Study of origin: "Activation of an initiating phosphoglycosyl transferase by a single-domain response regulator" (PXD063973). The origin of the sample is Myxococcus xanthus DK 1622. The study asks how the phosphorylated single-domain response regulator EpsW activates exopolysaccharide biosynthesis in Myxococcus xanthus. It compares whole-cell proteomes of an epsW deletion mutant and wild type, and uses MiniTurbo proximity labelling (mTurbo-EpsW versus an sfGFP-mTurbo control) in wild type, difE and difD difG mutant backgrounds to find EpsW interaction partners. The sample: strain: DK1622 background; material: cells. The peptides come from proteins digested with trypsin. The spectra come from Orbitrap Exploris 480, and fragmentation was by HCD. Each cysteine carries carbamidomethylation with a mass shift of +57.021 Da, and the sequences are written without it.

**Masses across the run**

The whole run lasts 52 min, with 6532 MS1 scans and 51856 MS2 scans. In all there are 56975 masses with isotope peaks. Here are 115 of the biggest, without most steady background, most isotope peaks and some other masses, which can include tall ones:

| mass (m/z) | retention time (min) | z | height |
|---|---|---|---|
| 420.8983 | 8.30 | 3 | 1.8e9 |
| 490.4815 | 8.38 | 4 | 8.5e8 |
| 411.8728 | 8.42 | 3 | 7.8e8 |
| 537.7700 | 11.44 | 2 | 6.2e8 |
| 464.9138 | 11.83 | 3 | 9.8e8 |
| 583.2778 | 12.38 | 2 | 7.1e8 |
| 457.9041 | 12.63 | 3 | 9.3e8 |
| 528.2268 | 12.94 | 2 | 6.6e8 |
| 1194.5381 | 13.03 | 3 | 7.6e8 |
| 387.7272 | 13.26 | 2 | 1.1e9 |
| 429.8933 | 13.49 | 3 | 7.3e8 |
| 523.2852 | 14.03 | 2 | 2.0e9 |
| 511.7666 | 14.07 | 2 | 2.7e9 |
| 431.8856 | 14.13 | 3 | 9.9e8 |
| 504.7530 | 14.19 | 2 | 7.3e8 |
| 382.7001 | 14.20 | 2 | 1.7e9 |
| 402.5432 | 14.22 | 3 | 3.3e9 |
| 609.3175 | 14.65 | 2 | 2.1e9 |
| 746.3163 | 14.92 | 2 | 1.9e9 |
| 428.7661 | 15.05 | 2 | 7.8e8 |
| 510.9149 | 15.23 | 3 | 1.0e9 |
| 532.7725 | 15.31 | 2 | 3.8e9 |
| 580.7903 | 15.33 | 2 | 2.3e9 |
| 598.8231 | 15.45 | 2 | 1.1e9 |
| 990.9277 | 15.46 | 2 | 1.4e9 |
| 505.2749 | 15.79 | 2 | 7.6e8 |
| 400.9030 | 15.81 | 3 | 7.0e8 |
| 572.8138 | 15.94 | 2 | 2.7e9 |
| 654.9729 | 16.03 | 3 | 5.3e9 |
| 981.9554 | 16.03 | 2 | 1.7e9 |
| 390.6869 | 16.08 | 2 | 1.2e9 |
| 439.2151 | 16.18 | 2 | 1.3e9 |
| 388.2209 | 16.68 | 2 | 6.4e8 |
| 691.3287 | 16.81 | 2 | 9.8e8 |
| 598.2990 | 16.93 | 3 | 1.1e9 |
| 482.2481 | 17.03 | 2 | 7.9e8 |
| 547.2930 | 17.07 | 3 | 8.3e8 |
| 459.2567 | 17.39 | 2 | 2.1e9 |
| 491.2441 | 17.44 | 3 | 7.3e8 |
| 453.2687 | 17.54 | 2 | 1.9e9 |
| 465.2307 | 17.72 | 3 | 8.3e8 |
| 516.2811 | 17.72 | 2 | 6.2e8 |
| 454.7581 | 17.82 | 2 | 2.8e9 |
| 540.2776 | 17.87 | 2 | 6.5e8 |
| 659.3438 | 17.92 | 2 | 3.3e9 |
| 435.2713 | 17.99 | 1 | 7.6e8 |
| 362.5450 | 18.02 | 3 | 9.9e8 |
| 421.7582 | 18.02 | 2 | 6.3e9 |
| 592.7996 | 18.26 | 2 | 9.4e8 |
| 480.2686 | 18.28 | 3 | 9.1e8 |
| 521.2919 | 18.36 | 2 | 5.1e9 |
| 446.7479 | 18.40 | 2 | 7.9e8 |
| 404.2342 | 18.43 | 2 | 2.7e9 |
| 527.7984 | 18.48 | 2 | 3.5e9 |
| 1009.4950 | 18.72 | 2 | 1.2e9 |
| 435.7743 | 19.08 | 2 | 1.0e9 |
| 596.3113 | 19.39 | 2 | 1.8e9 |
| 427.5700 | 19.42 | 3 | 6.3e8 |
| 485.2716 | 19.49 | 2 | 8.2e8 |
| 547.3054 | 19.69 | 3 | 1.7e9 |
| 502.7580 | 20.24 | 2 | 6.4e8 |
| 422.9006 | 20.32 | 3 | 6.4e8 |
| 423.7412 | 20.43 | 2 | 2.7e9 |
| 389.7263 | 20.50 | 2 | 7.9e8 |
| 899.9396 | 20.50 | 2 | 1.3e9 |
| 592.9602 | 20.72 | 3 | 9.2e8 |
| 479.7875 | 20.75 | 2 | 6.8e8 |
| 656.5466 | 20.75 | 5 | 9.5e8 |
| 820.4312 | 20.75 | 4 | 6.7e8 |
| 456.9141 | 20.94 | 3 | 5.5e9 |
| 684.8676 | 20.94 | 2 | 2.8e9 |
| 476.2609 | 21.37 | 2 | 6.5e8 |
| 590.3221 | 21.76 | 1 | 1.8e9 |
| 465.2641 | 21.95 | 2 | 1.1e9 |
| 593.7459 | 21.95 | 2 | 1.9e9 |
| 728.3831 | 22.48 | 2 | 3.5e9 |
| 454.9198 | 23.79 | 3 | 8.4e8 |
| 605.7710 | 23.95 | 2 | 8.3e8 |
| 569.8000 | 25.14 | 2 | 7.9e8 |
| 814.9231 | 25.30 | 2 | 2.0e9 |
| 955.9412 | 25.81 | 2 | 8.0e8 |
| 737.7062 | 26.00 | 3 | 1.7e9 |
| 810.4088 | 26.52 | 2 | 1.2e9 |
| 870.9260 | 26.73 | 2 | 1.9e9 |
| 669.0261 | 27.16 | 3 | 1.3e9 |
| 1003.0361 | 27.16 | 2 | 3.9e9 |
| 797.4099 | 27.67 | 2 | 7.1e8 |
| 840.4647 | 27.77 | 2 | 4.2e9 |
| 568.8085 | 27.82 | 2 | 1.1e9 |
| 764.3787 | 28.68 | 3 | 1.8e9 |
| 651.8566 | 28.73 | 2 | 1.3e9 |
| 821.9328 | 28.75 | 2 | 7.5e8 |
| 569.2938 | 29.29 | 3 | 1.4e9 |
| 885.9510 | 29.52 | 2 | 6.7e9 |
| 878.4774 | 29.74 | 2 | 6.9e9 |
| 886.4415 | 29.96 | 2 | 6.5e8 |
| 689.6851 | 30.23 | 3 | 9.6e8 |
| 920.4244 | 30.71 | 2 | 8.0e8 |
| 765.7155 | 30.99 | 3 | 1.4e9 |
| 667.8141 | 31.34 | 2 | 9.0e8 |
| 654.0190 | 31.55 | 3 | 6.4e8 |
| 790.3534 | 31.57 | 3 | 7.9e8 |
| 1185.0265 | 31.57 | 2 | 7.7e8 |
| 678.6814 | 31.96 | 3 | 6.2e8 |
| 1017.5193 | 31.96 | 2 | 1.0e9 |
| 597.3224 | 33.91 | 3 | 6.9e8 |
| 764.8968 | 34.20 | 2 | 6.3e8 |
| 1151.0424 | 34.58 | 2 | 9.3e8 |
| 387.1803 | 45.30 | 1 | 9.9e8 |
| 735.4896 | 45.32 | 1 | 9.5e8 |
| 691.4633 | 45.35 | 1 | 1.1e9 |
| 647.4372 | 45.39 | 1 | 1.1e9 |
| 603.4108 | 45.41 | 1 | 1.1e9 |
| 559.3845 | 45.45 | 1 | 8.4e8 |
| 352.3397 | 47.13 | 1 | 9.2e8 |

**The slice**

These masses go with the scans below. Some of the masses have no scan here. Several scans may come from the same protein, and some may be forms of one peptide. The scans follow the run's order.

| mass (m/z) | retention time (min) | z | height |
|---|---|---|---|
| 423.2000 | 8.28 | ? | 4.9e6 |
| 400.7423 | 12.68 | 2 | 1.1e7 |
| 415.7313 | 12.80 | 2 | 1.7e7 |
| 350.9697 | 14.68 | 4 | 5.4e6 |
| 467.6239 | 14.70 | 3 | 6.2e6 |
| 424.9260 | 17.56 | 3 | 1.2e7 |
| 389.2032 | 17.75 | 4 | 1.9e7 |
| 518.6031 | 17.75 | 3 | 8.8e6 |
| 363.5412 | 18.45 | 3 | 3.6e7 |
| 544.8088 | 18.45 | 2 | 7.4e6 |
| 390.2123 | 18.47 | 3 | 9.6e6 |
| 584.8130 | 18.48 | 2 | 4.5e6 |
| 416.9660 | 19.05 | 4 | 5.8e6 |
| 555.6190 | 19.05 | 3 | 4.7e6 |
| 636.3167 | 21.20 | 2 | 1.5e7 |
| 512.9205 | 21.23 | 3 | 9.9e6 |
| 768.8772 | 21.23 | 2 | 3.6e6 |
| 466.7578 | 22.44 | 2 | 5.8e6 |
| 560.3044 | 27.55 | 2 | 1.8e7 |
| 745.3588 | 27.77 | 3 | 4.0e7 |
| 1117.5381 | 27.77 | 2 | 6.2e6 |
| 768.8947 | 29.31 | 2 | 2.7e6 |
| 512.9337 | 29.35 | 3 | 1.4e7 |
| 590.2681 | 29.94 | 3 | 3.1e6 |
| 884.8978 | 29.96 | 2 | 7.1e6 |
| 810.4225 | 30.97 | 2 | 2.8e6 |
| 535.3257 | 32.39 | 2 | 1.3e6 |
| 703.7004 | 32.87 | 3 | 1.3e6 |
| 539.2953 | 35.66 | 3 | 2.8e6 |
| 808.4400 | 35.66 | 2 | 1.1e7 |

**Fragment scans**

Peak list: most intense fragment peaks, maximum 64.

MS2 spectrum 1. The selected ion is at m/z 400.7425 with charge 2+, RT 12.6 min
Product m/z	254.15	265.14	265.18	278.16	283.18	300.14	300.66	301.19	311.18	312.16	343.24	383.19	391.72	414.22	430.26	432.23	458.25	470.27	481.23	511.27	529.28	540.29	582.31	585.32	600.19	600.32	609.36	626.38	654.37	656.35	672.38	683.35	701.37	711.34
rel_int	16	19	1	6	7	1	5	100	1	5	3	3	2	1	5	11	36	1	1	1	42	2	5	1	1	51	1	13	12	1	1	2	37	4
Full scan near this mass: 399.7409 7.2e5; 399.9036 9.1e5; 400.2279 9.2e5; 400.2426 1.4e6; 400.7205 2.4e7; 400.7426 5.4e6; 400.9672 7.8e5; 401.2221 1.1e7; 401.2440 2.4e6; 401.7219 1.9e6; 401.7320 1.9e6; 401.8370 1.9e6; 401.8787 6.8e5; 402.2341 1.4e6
Labelled peaks: y3 +PVK (343.24), b3 +RGP (311.18), b4 +F (458.25), b5 2+ +P (278.16), b6 +V (654.37), a4 (430.26), a6 (626.38)
Sequences that fit:
1. RGPFPVK (very low, 30%)

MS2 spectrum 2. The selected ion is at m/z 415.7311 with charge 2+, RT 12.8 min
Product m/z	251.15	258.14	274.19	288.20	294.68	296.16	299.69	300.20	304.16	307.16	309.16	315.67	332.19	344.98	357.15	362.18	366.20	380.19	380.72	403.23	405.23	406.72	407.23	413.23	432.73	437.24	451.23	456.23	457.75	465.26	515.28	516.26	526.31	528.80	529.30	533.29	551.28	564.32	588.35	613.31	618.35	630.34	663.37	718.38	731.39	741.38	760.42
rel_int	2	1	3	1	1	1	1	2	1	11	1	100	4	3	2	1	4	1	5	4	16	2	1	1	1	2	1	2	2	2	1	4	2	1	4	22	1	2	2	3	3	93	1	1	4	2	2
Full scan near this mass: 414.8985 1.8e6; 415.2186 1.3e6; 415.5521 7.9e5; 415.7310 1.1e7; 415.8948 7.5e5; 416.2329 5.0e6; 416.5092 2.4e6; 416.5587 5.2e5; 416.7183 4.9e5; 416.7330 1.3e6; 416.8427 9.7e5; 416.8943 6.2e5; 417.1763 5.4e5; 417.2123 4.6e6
Labelled peaks: y2 +VR (274.19), y3 +M (405.23), y4 +Q (533.29), y5 +P (630.34), y5 2+ (315.67), y6 +T (731.39), y6 2+ (366.20), y4-NH3 (516.26), y5-NH3 (613.31), y5-NH3 2+ (307.16), internal PQMV (456.23)
Sequences that fit:
1. VTPQMVR (very high, 98%)

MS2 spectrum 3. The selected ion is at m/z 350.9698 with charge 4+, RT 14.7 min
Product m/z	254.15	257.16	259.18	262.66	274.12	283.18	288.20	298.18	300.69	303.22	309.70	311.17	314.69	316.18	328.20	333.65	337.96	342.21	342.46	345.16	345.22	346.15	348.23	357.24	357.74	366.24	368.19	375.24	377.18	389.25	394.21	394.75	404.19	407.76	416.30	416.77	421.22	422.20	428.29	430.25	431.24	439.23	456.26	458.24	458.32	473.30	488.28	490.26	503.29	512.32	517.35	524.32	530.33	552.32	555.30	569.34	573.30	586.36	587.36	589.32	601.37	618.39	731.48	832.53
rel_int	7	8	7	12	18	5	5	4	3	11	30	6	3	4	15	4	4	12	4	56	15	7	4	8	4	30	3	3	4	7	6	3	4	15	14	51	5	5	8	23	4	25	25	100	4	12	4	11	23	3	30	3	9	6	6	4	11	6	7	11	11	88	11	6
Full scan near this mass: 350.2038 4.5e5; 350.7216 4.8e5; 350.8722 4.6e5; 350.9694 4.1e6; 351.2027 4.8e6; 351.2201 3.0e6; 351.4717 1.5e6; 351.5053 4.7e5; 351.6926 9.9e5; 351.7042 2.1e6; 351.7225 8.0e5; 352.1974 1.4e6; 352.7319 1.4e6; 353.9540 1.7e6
Labelled peaks: y2 +KR (303.22), y3 +I (416.30), y4 +T (517.35), y4 2+ (259.18), y5 +T (618.39), y5 2+ (309.70), y6 +L (731.48), y6 2+ (366.24), y7 +T (832.53), y7 2+ (416.77), y8 2+ +I (473.30), b2 +KQ (257.16), b3 +A (328.20), b4 +Q (456.26), b5 +I (569.34), y5-NH3 (601.37), y5-H2O 2+ (300.69), y6-H2O 2+ (357.24), y7-H2O 2+ (407.76), b3-NH3 (311.17), b4-NH3 (439.23), b5-NH3 (552.32), internal TLT-H2O (298.18), internal TLT (316.18)
Sequences that fit:
1. KQAQITLTTIKR (very high, 99%)

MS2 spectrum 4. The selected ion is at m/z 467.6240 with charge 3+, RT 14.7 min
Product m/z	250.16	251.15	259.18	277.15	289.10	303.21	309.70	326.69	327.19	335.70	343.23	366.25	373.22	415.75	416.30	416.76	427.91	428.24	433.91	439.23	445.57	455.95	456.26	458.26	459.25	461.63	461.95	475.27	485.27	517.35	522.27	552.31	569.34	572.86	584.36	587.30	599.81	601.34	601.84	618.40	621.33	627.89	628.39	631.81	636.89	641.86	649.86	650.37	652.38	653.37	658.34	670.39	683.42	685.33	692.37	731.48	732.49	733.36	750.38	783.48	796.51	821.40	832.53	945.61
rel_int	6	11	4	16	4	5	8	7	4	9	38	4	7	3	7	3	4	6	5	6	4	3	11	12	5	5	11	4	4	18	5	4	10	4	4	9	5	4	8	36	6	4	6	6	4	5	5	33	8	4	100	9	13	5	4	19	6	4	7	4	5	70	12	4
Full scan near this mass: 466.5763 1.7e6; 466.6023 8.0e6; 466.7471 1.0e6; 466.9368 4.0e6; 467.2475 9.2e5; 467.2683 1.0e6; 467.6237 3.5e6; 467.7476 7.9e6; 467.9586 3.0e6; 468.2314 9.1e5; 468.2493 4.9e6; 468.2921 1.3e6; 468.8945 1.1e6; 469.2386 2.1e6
The same neutral mass as scan 3, at another charge and at about the same time. Shared peaks include that scan's y4, y4 2+, y5, y5 2+, y6, y6 2+, y7 and y7 2+.
Labelled peaks: y2 +KR (303.21), y3 +I (416.30), y4 +T (517.35), y4 2+ (259.18), y5 +T (618.40), y5 2+ (309.70), y6 +L (731.48), y6 2+ (366.25), y7 +T (832.53), y7 2+ (416.76), y8 +I (945.61), y10 2+ +AQ (572.86), y11 2+ +Q (636.89), b4 (456.26), b5 +I (569.34), b6 +T (670.39), b6 2+ (335.70), b7 +L (783.48), y11-H2O 2+ (627.89), b4-NH3 (439.23), b5-NH3 (552.31), b6-H2O (652.38), b6-NH3 (653.37), b6-H2O 2+ (326.69), b6-NH3 2+ (327.19), parent-H2O 3+ (461.63), parent-NH3 3+ (461.95)
Sequences that fit:
1. KQAQITLTTIKR (very high, 99%)
Likely also present: IYAEDPVK/2 at m/z 467.75, with b2 (277.15), y3 (343.23), y4 (458.26), y5 (587.30), y6 (658.34), y7 (821.40)

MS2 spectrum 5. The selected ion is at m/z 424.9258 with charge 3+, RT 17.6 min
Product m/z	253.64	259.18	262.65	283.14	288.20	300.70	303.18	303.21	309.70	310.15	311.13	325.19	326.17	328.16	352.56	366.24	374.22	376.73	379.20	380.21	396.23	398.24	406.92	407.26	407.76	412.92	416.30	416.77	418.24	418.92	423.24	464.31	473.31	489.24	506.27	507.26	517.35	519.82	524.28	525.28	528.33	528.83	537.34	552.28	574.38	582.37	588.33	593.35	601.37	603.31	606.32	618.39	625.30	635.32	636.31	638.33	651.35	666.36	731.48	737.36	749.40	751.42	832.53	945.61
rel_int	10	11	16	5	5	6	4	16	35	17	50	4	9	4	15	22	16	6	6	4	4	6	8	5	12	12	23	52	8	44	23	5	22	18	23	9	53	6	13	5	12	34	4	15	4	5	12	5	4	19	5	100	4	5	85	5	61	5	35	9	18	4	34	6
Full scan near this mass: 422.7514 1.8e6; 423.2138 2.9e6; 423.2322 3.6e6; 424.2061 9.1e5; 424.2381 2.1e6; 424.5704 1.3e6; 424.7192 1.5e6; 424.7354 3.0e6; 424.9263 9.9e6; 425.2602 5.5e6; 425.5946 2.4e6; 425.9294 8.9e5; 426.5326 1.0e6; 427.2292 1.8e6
Against scan 3, this peptide measures about 128.09 Da lighter. Shared peaks include scan 3's y4 2+, y5, y5 2+, y6, y6 2+, y7, y7 2+ and y8 2+. Moved by the same mass: scan 3's b4 to 328.16 (b3 here).
Labelled peaks: y2 +KR (303.21), y3 +I (416.30), y4 +T (517.35), y4 2+ (259.18), y5 +T (618.39), y5 2+ (309.70), y6 +L (731.48), y6 2+ (366.24), y7 +T (832.53), y7 2+ (416.77), y8 +I (945.61), y8 2+ (473.31), y9 2+ +Q (537.34), b3 +QAQ (328.16), y5-NH3 (601.37), y5-H2O 2+ (300.70), y7-H2O 2+ (407.76), y8-H2O 2+ (464.31), y9-H2O 2+ (528.33), y9-NH3 2+ (528.83), b3-H2O (310.15), b3-NH3 (311.13), b4-H2O (423.24), b5-H2O (524.28), parent-H2O 3+ (418.92)
Sequences that fit:
1. QAQITLTTIKR (very high, 99%)

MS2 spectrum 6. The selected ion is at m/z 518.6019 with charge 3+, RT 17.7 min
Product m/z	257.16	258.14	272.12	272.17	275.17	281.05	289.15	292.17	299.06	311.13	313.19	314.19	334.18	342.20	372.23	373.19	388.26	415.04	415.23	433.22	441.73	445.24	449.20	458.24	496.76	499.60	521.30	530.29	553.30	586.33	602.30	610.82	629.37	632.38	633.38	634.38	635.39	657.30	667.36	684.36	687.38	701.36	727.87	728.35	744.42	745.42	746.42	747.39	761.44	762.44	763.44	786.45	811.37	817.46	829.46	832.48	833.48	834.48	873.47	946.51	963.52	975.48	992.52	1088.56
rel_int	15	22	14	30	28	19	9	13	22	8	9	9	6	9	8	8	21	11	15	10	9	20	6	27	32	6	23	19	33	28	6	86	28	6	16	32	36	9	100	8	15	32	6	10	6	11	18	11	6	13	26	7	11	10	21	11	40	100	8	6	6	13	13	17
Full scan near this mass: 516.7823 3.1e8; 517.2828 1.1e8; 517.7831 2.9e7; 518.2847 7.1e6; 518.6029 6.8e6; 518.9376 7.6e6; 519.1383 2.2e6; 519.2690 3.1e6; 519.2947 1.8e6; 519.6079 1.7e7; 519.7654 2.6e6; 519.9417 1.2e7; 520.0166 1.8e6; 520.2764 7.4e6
Labelled peaks: y4 (458.24), y5 +K (586.33), y6 +D (701.36), y7 +K (829.46), y7 2+ (415.23), y8 +Y (992.52), y8 2+ (496.76), y9 2+ +I (553.30), y10 2+ +D (610.82), y11 2+ +L (667.36), y11 3+ (445.24), y12 3+ +Y (499.60), b3 +GYL (334.18), b4 +D (449.20), y8-NH3 (975.48), y10-NH3 2+ (602.30), internal LDI (342.20)
Sequences that fit:
1. GYLDIYKDKPDAR (very high, 99%)

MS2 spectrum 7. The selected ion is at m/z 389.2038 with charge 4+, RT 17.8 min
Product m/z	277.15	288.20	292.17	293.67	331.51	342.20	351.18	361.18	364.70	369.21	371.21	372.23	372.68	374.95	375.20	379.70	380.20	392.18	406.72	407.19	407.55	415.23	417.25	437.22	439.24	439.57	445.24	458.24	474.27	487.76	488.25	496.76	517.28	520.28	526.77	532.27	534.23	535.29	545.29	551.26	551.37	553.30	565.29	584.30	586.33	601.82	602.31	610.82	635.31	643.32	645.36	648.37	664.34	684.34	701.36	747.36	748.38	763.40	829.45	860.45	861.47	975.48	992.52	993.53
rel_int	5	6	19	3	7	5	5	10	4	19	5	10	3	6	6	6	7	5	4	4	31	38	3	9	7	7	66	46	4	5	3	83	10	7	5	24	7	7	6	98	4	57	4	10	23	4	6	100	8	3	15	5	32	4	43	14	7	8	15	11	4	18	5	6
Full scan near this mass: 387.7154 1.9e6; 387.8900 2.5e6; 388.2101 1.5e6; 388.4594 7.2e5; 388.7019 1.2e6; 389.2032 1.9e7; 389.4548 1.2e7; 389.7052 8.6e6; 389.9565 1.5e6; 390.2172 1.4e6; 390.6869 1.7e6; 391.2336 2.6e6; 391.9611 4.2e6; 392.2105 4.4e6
Same neutral mass as scan 6, in a different charge state and at about the same time. Shared peaks include that scan's y6, y7, y7 2+, y8, y8 2+, y9 2+, y10 2+ and y11 3+.
Labelled peaks: y3 +DAR (361.18), y4 +P (458.24), y5 +K (586.33), y5 2+ (293.67), y6 +D (701.36), y6 2+ (351.18), y7 +K (829.45), y7 2+ (415.23), y7 3+ (277.15), y8 +Y (992.52), y8 2+ (496.76), y8 3+ (331.51), y9 2+ +I (553.30), y9 3+ (369.21), y10 2+ +D (610.82), y10 3+ (407.55), y11 3+ +L (445.24), y12 4+ +Y (374.95), y6-NH3 (684.34), y7-NH3 2+ (406.72), y8-H2O 2+ (487.76), y8-NH3 2+ (488.25), y10-H2O 2+ (601.82), y10-NH3 2+ (602.31), internal YK (292.17), internal LDI (342.20), internal KDK (372.23), internal YLD (392.18), internal YKD (407.19), internal DIYK (520.28), internal YKDK (535.29), y12 4+ 13C (375.20)
Sequences that fit:
1. GYLDIYKDKPDAR (very high, 99%)

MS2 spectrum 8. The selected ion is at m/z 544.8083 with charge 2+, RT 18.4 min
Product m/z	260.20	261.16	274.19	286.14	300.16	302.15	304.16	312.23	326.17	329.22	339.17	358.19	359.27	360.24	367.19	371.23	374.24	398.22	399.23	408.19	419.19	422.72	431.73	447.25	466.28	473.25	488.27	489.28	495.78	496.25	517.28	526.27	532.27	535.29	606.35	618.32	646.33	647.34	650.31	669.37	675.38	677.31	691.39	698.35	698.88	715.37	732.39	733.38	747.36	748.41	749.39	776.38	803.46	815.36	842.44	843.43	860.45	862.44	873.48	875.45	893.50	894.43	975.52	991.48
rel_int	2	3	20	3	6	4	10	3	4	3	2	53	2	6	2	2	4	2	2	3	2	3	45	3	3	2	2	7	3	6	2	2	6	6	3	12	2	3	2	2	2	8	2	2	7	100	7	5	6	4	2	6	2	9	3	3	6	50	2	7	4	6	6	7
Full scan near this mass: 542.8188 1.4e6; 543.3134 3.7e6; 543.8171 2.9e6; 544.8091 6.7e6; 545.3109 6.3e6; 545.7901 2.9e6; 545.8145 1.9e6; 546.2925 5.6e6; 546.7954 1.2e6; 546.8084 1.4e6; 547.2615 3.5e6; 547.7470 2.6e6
Labelled peaks: y3 +GKR (360.24), y4 +E (489.28), y5 +E (618.32), y6 +P (715.37), y6 2+ (358.19), y7 +F (862.44), y7 2+ (431.73), y8 +L (975.52), y8 2+ (488.27), b3 +LLF (374.24), y6-NH3 (698.35), y7-H2O 2+ (422.72), internal LF (261.16)
Sequences that fit:
1. LLFPEEGKR (very high, 99%)
Likely also present: QVQSILDER/2 at m/z 544.29, with y2 (304.16), y3 (419.19), y4 (532.27), y6 (732.39), y7 (860.45)

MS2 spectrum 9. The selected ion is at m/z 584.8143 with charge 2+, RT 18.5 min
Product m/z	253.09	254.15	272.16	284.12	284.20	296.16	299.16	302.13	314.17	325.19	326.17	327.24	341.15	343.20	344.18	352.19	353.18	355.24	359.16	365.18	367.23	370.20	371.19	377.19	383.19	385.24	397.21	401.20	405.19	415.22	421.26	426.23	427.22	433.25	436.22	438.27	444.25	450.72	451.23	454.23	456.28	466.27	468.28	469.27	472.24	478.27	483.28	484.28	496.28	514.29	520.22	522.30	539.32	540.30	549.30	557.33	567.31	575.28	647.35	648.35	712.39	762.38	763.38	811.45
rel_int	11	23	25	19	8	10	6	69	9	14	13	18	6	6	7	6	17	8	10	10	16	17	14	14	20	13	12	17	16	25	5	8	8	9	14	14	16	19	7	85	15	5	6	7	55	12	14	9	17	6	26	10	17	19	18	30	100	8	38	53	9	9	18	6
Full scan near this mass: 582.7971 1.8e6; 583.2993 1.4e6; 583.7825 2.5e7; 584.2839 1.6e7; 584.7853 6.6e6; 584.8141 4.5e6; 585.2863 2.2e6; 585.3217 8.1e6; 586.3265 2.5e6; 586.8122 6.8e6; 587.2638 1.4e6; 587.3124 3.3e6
Labelled peaks: y5 (712.39), y6 +V (811.45), y9 2+ +NAT (549.30), b4-NH3 (341.15)
Sequences that fit:
1. ANATVTWLHR (high, 90%)

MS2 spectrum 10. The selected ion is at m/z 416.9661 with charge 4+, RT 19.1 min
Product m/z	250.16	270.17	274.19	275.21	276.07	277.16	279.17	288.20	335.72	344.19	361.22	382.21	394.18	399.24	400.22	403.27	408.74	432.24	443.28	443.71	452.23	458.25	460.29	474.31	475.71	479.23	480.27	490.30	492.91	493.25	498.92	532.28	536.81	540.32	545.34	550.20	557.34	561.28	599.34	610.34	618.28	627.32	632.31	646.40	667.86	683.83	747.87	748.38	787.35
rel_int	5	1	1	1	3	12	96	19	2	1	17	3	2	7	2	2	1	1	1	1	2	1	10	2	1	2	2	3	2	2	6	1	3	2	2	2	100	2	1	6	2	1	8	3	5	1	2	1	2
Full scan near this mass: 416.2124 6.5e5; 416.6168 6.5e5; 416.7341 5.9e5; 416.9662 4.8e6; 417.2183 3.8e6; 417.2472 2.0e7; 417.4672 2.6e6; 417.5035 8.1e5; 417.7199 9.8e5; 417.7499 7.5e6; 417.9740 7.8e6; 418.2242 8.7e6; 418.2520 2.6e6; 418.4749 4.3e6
Labelled peaks: y2 +KK (275.21), y5 +AGA (474.31), y6 +A (545.34), y9 2+ +REE (480.27), y10 2+ +I (536.81), y11 2+ +F (610.34), y12 2+ +D (667.86), y13 2+ +C (747.87), y13 3+ (498.92)
Sequences that fit:
1. AVCDFIREEAAGAKK (high, 90%)

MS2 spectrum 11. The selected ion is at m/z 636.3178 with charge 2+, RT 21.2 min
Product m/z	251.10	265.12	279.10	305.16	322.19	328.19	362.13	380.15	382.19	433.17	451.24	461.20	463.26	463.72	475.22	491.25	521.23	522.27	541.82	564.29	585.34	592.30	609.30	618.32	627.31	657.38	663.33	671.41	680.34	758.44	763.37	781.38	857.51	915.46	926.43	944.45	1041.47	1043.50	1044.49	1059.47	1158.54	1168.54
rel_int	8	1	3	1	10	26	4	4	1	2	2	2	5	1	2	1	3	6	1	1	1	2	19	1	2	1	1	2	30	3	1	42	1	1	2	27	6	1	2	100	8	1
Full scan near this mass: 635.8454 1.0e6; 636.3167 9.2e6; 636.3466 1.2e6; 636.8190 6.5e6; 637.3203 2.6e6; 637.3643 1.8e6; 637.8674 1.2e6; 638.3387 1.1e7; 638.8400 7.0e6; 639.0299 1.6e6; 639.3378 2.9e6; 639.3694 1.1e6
Labelled peaks: y2 +FR (322.19), y4 +AE (522.27), y5 +S (609.30), y6 +A (680.34), y7 +T (781.38), y8 +Y (944.45), y9 +D (1059.47), y10 +V (1158.54), b3 +LVD (328.19), b4 +Y (491.25), b5 +T (592.30), y2-NH3 (305.16), y7-H2O (763.37), y7-H2O 2+ (382.19), y8-H2O (926.43), y8-H2O 2+ (463.72), y9-H2O (1041.47), y9-H2O 2+ (521.23), a4 (463.26), parent-H2O 2+ (627.31), internal DY-CO (251.10), internal YT (265.12), internal DY (279.10), internal DYT-H2O (362.13), internal DYT (380.15)
Sequences that fit:
1. LVDYTASAEFR (very high, 99%)

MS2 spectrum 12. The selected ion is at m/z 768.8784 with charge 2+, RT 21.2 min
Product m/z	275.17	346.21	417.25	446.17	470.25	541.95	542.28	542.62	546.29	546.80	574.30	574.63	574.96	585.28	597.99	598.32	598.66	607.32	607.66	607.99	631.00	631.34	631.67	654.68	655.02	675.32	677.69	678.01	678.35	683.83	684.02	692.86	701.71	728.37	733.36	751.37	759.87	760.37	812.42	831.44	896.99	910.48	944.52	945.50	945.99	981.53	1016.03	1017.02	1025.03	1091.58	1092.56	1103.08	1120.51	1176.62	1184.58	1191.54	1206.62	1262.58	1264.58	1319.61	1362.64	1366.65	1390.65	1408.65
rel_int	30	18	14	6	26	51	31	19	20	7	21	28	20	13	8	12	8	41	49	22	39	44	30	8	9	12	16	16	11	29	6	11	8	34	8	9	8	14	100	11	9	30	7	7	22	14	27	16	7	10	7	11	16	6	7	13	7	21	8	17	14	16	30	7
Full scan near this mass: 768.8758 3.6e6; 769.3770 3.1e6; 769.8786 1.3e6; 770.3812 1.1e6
Compared with scan 10, this peptide measures about 128.09 Da lighter. Moved by the same mass, divided by the ion's charge: scan 10's y5 to 346.21 (y4 here), y6 to 417.25 (y5 here), y13 2+ to 683.83 (y12 2+ here).
Labelled peaks: y3 +GAK (275.17), y4 +A (346.21), y5 +A (417.25), y6 +E (546.29), y7 +E (675.32), y8 +R (831.44), y9 +I (944.52), y10 +F (1091.58), y11 +D (1206.62), y12 +C (1366.65), y12 2+ (683.83), y13 2+ +V (733.36), b4 (446.17), b9 (1120.51), b10 +A (1191.54), b11 +A (1262.58), b12 +G (1319.61), b13 +A (1390.65), a13 (1362.64), parent-H2O 2+ (759.87), parent-NH3 2+ (760.37)
Sequences that fit:
1. AVCDFIREEAAGAK (very high, 99%)

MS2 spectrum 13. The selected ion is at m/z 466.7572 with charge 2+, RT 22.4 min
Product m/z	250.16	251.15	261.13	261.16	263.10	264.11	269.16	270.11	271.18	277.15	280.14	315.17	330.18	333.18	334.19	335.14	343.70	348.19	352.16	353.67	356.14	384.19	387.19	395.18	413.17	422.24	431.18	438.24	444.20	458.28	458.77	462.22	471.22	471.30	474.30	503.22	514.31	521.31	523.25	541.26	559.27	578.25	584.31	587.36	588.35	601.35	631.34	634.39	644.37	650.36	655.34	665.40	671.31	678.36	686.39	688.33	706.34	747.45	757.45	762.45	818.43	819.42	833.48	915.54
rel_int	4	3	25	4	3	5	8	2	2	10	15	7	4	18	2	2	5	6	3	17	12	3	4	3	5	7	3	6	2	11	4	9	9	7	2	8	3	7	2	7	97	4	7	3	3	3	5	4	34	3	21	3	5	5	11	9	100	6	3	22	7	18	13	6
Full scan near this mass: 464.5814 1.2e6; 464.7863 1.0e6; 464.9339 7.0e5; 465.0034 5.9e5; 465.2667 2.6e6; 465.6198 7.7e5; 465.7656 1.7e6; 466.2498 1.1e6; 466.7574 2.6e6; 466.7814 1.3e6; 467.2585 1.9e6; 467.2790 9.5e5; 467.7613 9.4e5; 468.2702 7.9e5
Against scan 8, this peptide measures about 156.10 Da lighter. Shifted by that mass, divided by the ion's charge: scan 8's y4 to 333.18 (y3 here), y5 to 462.22 (y4 here), y6 to 559.27 (y5 here), y6 2+ to 280.14 (y5 2+ here), y7 to 706.34 (y6 here).
Labelled peaks: y3 +EGK (333.18), y4 +E (462.22), y5 +P (559.27), y5 2+ (280.14), y6 +F (706.34), y6 2+ (353.67), y7 +L (819.42), y3-H2O (315.17), y4-H2O (444.20), y5-H2O (541.26), y6-H2O (688.33), internal LF (261.16), internal PEE (356.14), internal FPEE (503.22)
Sequences that fit:
1. LLFPEEGK (very high, 99%)
Likely also present: VAGALVGFAK/2 at m/z 466.78, with y4 (422.24), y5 (521.31), y6 (634.39), y8 (762.45), y9 (833.48)

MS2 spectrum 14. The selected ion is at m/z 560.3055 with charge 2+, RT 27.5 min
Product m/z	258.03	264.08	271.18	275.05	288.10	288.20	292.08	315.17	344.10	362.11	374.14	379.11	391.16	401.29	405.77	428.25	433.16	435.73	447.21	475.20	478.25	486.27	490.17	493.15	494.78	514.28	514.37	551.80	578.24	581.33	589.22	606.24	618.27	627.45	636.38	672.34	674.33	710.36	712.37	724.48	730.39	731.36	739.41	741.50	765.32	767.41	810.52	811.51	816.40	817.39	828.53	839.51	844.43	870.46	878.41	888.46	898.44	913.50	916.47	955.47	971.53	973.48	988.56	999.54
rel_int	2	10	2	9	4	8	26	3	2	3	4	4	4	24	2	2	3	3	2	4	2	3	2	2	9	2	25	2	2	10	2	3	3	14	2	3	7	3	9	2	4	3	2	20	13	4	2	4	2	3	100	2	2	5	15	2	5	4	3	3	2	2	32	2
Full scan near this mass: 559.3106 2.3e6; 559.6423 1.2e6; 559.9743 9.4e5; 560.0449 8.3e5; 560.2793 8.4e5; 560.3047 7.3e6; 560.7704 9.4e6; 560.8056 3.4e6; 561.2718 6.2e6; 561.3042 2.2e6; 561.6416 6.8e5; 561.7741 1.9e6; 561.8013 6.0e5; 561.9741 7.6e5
Labelled peaks: y2 +LR (288.20), y3 +L (401.29), y4 +I (514.37), y5 +L (627.45), y6 +N (741.50), y7 +S (828.53), y8 +C (988.56), y8 2+ (494.78), b2 +MC (292.08), b3 +S (379.11), b4 +N (493.15), b5 +L (606.24), y2-NH3 (271.18), y6-NH3 (724.48), y7-H2O (810.52), y7-H2O 2+ (405.77), y8-NH3 (971.53), y8-NH3 2+ (486.27), b5-NH3 (589.22), a2 (264.08), a5 (578.24), parent-NH3 2+ (551.80), internal SNL (315.17), internal CSN-H2O (344.10), internal CSN (362.11), internal SNLI (428.25), internal CSNL (475.20)
Sequences that fit:
1. MCSNLILLR (very high, 99%)
Likely also present: ELLKDMWGE/2 at m/z 560.77, with y3 (391.16), b6 (730.39), y6 (765.32), y7 (878.41), b7 (916.47), b8 (973.48)

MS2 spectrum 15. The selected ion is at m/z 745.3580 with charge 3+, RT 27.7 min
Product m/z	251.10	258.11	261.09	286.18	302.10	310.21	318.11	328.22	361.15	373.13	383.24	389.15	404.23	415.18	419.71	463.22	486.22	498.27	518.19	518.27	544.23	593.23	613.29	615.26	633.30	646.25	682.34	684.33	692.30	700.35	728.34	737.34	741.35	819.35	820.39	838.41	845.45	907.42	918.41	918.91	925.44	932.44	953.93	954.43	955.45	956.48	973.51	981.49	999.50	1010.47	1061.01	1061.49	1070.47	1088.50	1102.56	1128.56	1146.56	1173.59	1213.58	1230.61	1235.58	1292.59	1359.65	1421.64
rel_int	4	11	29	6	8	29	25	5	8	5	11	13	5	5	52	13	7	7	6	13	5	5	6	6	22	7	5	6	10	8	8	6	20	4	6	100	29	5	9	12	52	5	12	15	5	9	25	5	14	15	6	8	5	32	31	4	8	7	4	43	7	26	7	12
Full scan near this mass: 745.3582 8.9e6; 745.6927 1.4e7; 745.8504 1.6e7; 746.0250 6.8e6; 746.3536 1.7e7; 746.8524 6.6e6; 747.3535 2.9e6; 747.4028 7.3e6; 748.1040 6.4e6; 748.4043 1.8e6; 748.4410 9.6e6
Labelled peaks: y3 +HVK (383.24), y4 +D (498.27), y5 +D (613.29), y6 +A (684.33), y7 +G (741.35), y8 +P (838.41), y8 2+ (419.71), y9 +S (925.44), y9 2+ (463.22), y10 +Y (1088.50), y11 +F (1235.58), y12 +G (1292.59), y13 +E (1421.64), y17 2+ (918.41), y18 2+ +A (953.93), y19 2+ +L (1010.47), b3 +ITL (328.22), b7 (700.35), b10 +LEG (999.50), b11 +F (1146.56), y8-H2O (820.39), y9-H2O (907.42), b3-H2O (310.21), b7-H2O (682.34), b10-H2O (981.49), b11-H2O (1128.56), internal YS (251.10), internal AGE (258.11), internal TLA (286.18), internal GED (302.10), internal AGED (373.13), internal GEDL (415.18), internal PGADDH (593.23), y17 2+ 13C (918.91), y18 2+ 13C (954.43)
Sequences that fit:
1. ITLAGEDLEGFYSPGADDHVK (very high, 99%)
Likely also present: MEGAEQVLDNWAK/2 at m/z 745.85, with b2 (261.09), b3 (318.11), b4 (389.15), y3 (404.23), b5 (518.19), y4 (518.27), y5 (633.30), b6 (646.25), y7 (845.45), y8 (973.51), y9 (1102.56), y10 (1173.59), y11 (1230.61), y12 (1359.65)

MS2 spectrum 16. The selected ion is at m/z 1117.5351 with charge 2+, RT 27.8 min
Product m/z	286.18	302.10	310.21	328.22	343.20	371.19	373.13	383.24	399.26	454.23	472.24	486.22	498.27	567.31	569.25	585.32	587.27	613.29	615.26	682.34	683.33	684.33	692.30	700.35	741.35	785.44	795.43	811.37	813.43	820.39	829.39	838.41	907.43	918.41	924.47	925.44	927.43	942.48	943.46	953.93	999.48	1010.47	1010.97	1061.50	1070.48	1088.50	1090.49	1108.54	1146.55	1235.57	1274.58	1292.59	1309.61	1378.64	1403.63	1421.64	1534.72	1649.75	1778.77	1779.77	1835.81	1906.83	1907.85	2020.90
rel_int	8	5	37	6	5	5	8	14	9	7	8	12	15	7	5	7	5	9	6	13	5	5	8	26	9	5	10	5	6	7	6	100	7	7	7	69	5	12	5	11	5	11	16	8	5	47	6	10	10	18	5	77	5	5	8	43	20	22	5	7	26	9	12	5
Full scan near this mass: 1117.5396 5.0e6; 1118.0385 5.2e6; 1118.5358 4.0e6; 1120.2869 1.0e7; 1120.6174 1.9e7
Same neutral mass as scan 15, in a different charge state and at about the same time. Recurring here: that scan's y9, y10, y11, y12, y13, y17 2+, y18 2+ and y19 2+.
Labelled peaks: y3 +HVK (383.24), y4 +D (498.27), y5 +D (613.29), y6 +A (684.33), y7 +G (741.35), y8 +P (838.41), y9 +S (925.44), y10 +Y (1088.50), y11 +F (1235.57), y12 +G (1292.59), y13 +E (1421.64), y14 +L (1534.72), y15 +D (1649.75), y16 +E (1778.77), y17 +G (1835.81), y17 2+ (918.41), y18 +A (1906.83), y18 2+ (953.93), y19 2+ +L (1010.47), b3 +ITL (328.22), b4 +A (399.26), b6 +GE (585.32), b7 +D (700.35), b8 +L (813.43), b9 +E (942.48), b11 +GF (1146.55), b12 +Y (1309.61), y8-H2O (820.39), y9-H2O (907.43), y10-H2O (1070.48), y12-H2O (1274.58), y13-H2O (1403.63), b3-H2O (310.21), b6-H2O (567.31), b7-H2O (682.34), b8-H2O (795.43), b9-H2O (924.47), b13-H2O (1378.64), a8 (785.44), parent-H2O 2+ (1108.54), internal TLA (286.18), internal GED (302.10), internal TLAG (343.20), internal LAGE (371.19), internal AGED (373.13), y19 2+ 13C (1010.97), y16 13C (1779.77), y18 13C (1907.85)
Sequences that fit:
1. ITLAGEDLEGFYSPGADDHVK (very high, 99%)

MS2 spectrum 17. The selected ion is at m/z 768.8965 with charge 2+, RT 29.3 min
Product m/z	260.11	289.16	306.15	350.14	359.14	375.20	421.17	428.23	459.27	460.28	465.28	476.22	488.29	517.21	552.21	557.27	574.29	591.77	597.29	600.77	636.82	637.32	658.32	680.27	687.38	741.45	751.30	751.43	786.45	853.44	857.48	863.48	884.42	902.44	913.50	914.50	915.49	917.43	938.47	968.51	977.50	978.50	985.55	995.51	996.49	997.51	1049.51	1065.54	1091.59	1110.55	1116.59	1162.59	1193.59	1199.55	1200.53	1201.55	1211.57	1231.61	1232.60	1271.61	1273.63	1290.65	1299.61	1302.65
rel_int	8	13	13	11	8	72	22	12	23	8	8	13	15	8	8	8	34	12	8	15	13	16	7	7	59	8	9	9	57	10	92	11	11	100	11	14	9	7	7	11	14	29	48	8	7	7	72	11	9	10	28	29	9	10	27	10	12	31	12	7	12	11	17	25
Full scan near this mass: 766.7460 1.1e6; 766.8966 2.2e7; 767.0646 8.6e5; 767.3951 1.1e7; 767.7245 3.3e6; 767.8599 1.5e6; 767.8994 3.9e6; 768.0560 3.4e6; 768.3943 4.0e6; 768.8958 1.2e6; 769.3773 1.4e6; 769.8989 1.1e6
Labelled peaks: y4 (428.23), y5 +E (557.27), y6 +T (658.32), y8 +PF (902.44), y9 +F (1049.51), y10 +I (1162.59), y11 +Q (1290.65), b3 +FVQ (375.20), b4 +I (488.29), y8-H2O (884.42), y11-NH3 (1273.63), y11-H2O 2+ (636.82), y11-NH3 2+ (637.32)
Sequences that fit:
1. FVQIFPFTEHSGK (very high, 99%)

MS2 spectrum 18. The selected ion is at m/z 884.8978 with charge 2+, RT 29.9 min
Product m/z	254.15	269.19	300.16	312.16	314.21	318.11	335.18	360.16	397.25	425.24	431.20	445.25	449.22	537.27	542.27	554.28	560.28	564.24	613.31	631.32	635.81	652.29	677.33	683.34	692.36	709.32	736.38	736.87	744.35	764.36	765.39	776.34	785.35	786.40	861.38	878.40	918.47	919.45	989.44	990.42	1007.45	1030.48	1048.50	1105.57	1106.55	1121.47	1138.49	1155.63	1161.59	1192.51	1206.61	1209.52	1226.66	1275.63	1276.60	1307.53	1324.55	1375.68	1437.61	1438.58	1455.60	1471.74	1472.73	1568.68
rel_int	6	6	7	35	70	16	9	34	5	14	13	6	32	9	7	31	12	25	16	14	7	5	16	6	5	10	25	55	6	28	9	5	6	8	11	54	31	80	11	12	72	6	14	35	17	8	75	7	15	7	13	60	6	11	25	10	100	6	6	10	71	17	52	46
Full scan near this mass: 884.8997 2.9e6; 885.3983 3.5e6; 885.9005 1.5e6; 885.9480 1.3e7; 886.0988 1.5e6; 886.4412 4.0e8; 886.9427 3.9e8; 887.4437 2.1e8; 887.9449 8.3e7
Labelled peaks: y3 +GMK (335.18), y4 +N (449.22), y5 +D (564.24), y6 +L (677.33), y7 +S (764.36), y8 +N (878.40), y9 +E (1007.45), y10 +M (1138.49), y11 +A (1209.52), y12 +D (1324.55), y13 +M (1455.60), y14 +L (1568.68), b3 +TVL (314.21), b4 +M (445.25), b5 +D (560.28), b6 +A (631.32), y8-NH3 (861.38), y8-NH3 2+ (431.20), y9-H2O (989.44), y9-NH3 (990.42), y10-NH3 (1121.47), y11-NH3 (1192.51), y12-NH3 (1307.53), y13-NH3 (1438.58), b5-H2O (542.27), b7-H2O (744.35), internal MDA (318.11), internal LMD (360.16)
Sequences that fit:
1. TVLMDAMENSLDNGMK (very high, 99%)

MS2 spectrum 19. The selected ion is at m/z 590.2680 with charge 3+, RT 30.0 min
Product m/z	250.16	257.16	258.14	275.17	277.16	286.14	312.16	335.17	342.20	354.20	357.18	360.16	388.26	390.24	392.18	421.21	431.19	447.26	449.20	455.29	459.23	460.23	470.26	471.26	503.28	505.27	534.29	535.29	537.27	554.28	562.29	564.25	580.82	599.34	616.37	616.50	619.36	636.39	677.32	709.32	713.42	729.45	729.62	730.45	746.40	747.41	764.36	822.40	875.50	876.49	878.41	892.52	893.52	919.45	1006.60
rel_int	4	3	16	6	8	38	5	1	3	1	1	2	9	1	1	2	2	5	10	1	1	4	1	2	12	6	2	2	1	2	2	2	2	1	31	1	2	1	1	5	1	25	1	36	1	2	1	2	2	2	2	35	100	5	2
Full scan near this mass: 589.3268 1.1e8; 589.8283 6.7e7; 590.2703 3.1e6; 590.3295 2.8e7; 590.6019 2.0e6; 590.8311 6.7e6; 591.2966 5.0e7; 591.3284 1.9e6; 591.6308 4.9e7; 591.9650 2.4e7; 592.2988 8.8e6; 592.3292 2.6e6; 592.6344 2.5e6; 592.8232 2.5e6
Same neutral mass as scan 18, at another charge and at about the same time. Recurring here: scan 18's y3, y5, y6, y7 and y8.
Labelled peaks: y3 +GMK (335.17), y5 +DN (564.25), y6 +L (677.32), y7 +S (764.36), y8 +N (878.41), y8-NH3 2+ (431.19)
Sequences that fit:
1. TVLMDAMENSLDNGMK (high, 90%)

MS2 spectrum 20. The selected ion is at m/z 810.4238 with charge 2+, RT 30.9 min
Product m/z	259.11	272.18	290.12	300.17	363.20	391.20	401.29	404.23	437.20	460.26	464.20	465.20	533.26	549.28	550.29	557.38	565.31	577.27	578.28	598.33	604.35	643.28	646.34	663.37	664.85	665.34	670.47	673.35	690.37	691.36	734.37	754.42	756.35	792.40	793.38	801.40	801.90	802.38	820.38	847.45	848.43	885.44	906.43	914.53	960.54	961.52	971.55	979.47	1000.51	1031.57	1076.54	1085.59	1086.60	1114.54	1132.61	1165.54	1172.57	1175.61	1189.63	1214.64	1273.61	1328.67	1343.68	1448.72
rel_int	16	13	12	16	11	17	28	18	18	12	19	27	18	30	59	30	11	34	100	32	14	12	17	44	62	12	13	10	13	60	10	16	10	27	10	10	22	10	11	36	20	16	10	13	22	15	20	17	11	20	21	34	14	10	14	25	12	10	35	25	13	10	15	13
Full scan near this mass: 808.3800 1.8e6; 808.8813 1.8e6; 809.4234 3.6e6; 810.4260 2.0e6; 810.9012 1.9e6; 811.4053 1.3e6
Labelled peaks: no assignments
Sequences that fit: no confident match

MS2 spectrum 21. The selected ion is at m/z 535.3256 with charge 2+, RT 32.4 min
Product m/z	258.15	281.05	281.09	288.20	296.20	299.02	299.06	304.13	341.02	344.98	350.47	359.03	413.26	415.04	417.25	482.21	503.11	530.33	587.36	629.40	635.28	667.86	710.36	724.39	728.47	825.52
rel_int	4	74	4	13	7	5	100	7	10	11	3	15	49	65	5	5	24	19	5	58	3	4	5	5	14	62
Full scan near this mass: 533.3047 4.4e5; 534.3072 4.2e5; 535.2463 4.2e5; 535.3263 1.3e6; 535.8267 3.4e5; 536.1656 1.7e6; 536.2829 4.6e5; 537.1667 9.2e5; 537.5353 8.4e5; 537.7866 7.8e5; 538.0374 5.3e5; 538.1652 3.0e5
Labelled peaks: y2 +IR (288.20), y3 +E (417.25), y4 +L (530.33), y5 +V (629.40), y6 +V (728.47), y7 +P (825.52), y7 2+ (413.26), internal PVV (296.20)
Sequences that fit:
1. MIPVVLEIR (very high, 99%)

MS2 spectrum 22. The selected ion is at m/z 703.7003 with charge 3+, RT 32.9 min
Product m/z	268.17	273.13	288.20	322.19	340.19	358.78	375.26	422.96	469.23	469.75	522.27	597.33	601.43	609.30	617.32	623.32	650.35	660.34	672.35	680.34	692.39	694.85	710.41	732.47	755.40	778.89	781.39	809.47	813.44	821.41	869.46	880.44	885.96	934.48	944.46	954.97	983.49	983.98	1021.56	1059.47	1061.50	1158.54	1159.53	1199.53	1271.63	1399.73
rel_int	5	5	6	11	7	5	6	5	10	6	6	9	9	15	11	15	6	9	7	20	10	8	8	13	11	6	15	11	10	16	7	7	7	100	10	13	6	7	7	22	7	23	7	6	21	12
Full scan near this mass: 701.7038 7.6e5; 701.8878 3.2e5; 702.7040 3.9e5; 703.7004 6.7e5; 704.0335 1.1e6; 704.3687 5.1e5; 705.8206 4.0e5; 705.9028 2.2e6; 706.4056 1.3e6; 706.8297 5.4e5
Compared with scan 11, the neutral mass is about 837.46 Da heavier. Recurring here: that scan's y2, y4, y5, y6, y7, y8, y9 and y10.
Labelled peaks: y2 +FR (322.19), y4 +AE (522.27), y5 +S (609.30), y6 +A (680.34), y7 +T (781.39), y8 +Y (944.46), y9 +D (1059.47), y10 +V (1158.54), y11 +L (1271.63), y12 +K (1399.73), y15 2+ +ELE (885.96), y16 2+ +P (934.48), y16 3+ (623.32), b15-NH3 2+ (821.41), internal PEL (340.19), internal PELE (469.23), internal PELEK (597.33), internal PELEKL (710.41)
Sequences that fit:
1. IQPELEKLVDYTASAEFR (very high, 99%)

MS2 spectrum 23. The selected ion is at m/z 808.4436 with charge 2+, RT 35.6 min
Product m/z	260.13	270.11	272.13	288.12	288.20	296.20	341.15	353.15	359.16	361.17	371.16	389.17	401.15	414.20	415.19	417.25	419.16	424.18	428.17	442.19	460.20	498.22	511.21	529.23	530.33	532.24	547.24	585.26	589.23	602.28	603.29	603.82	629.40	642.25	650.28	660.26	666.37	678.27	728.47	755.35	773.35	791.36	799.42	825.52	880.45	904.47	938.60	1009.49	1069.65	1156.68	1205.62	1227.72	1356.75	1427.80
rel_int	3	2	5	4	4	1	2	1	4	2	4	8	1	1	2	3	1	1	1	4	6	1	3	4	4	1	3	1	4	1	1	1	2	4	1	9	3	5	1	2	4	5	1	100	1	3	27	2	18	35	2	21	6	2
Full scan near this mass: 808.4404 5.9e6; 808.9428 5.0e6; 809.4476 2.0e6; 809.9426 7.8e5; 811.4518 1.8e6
Against scan 21, the neutral mass is about 546.24 Da heavier. Recurring here: scan 21's y2, y3, y4, y5, y6 and y7.
Labelled peaks: y2 +IR (288.20), y3 +E (417.25), y4 +L (530.33), y5 +V (629.40), y6 +V (728.47), y7 +P (825.52), y8 +I (938.60), y9 +M (1069.65), y10 +S (1156.68), y11 +A (1227.72), y12 +E (1356.75), y13 +A (1427.80), b3 +TSA (260.13), b4 +E (389.17), b5 +A (460.20), b6 +S (547.24), b7 +M (678.27), b8 +I (791.36), b4-H2O (371.16), b5-H2O (442.19), b6-H2O (529.23), b7-H2O (660.26), b8-H2O (773.35), a4 (361.17), a7 (650.28), internal SAE-H2O (270.11), internal AEA (272.13), internal SAE (288.12), internal PVV (296.20), internal SAEA (359.16), internal EASM (419.16)
Sequences that fit:
1. TSAEASMIPVVLEIR (very high, 99%)

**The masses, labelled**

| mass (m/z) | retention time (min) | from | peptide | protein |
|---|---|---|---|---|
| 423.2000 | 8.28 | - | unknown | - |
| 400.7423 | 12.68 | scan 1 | RGPFPVK (only a guess) | Iron-chelator utilization protein (Q1D697), if the peptide is right |
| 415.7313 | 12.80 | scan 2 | VTPQMVR | Iron-chelator utilization protein (Q1D697) |
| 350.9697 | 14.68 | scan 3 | KQAQITLTTIKR | Fic family protein (Q1D829) |
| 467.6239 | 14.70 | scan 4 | KQAQITLTTIKR | Fic family protein (Q1D829) |
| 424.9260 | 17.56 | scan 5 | QAQITLTTIKR | Fic family protein (Q1D829) |
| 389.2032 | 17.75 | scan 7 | GYLDIYKDKPDAR | Fic family protein (Q1D829) |
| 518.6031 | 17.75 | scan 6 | GYLDIYKDKPDAR | Fic family protein (Q1D829) |
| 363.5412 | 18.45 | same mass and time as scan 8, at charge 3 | LLFPEEGKR | Iron-chelator utilization protein (Q1D697) |
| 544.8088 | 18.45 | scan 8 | LLFPEEGKR | Iron-chelator utilization protein (Q1D697) |
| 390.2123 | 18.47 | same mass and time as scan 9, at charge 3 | ANATVTWLHR | Iron-chelator utilization protein (Q1D697) |
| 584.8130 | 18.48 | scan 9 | ANATVTWLHR | Iron-chelator utilization protein (Q1D697) |
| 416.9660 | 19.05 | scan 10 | AVCDFIREEAAGAKK | Fic family protein (Q1D829) |
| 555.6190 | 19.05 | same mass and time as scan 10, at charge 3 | AVCDFIREEAAGAKK | Fic family protein (Q1D829) |
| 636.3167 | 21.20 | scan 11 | LVDYTASAEFR | Fic family protein (Q1D829) |
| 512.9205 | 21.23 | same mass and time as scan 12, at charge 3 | AVCDFIREEAAGAK | Fic family protein (Q1D829) |
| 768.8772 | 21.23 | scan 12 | AVCDFIREEAAGAK | Fic family protein (Q1D829) |
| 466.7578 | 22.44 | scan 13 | LLFPEEGK | Iron-chelator utilization protein (Q1D697) |
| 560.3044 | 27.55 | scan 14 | MCSNLILLR | Fic family protein (Q1D829) |
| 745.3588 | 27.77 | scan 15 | ITLAGEDLEGFYSPGADDHVK | Iron-chelator utilization protein (Q1D697) |
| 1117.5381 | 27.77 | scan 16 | ITLAGEDLEGFYSPGADDHVK | Iron-chelator utilization protein (Q1D697) |
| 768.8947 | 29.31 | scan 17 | FVQIFPFTEHSGK | Fic family protein (Q1D829) |
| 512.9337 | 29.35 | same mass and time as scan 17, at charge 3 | FVQIFPFTEHSGK | Fic family protein (Q1D829) |
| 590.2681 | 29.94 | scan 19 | TVLMDAMENSLDNGMK | Fic family protein (Q1D829) |
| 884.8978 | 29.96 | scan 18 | TVLMDAMENSLDNGMK | Fic family protein (Q1D829) |
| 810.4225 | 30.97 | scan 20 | unknown | - |
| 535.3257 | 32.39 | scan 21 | MIPVVLEIR | Fic family protein (Q1D829) |
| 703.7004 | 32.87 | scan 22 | IQPELEKLVDYTASAEFR | Fic family protein (Q1D829) |
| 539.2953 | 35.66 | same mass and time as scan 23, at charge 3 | TSAEASMIPVVLEIR | Fic family protein (Q1D829) |
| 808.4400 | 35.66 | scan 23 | TSAEASMIPVVLEIR | Fic family protein (Q1D829) |

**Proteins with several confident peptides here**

- Scans 2, 8, 9, 13, 15 and 16: 5 peptides of Iron-chelator utilization protein (MXAN_3639, Q1D697). These scans cover residues 29-65 and 190-199 of its 271 residues. Scan 1 may belong here too.
- Scans 3, 4, 5, 6, 7, 10, 11, 12, 14, 17, 18, 19, 21, 22 and 23: 12 peptides of Fic family protein (MXAN_2985, Q1D829). These scans cover residues 56-68, 104-118, 122-147, 205-222, 237-249, 253-261 and 290-305 of its 319 residues.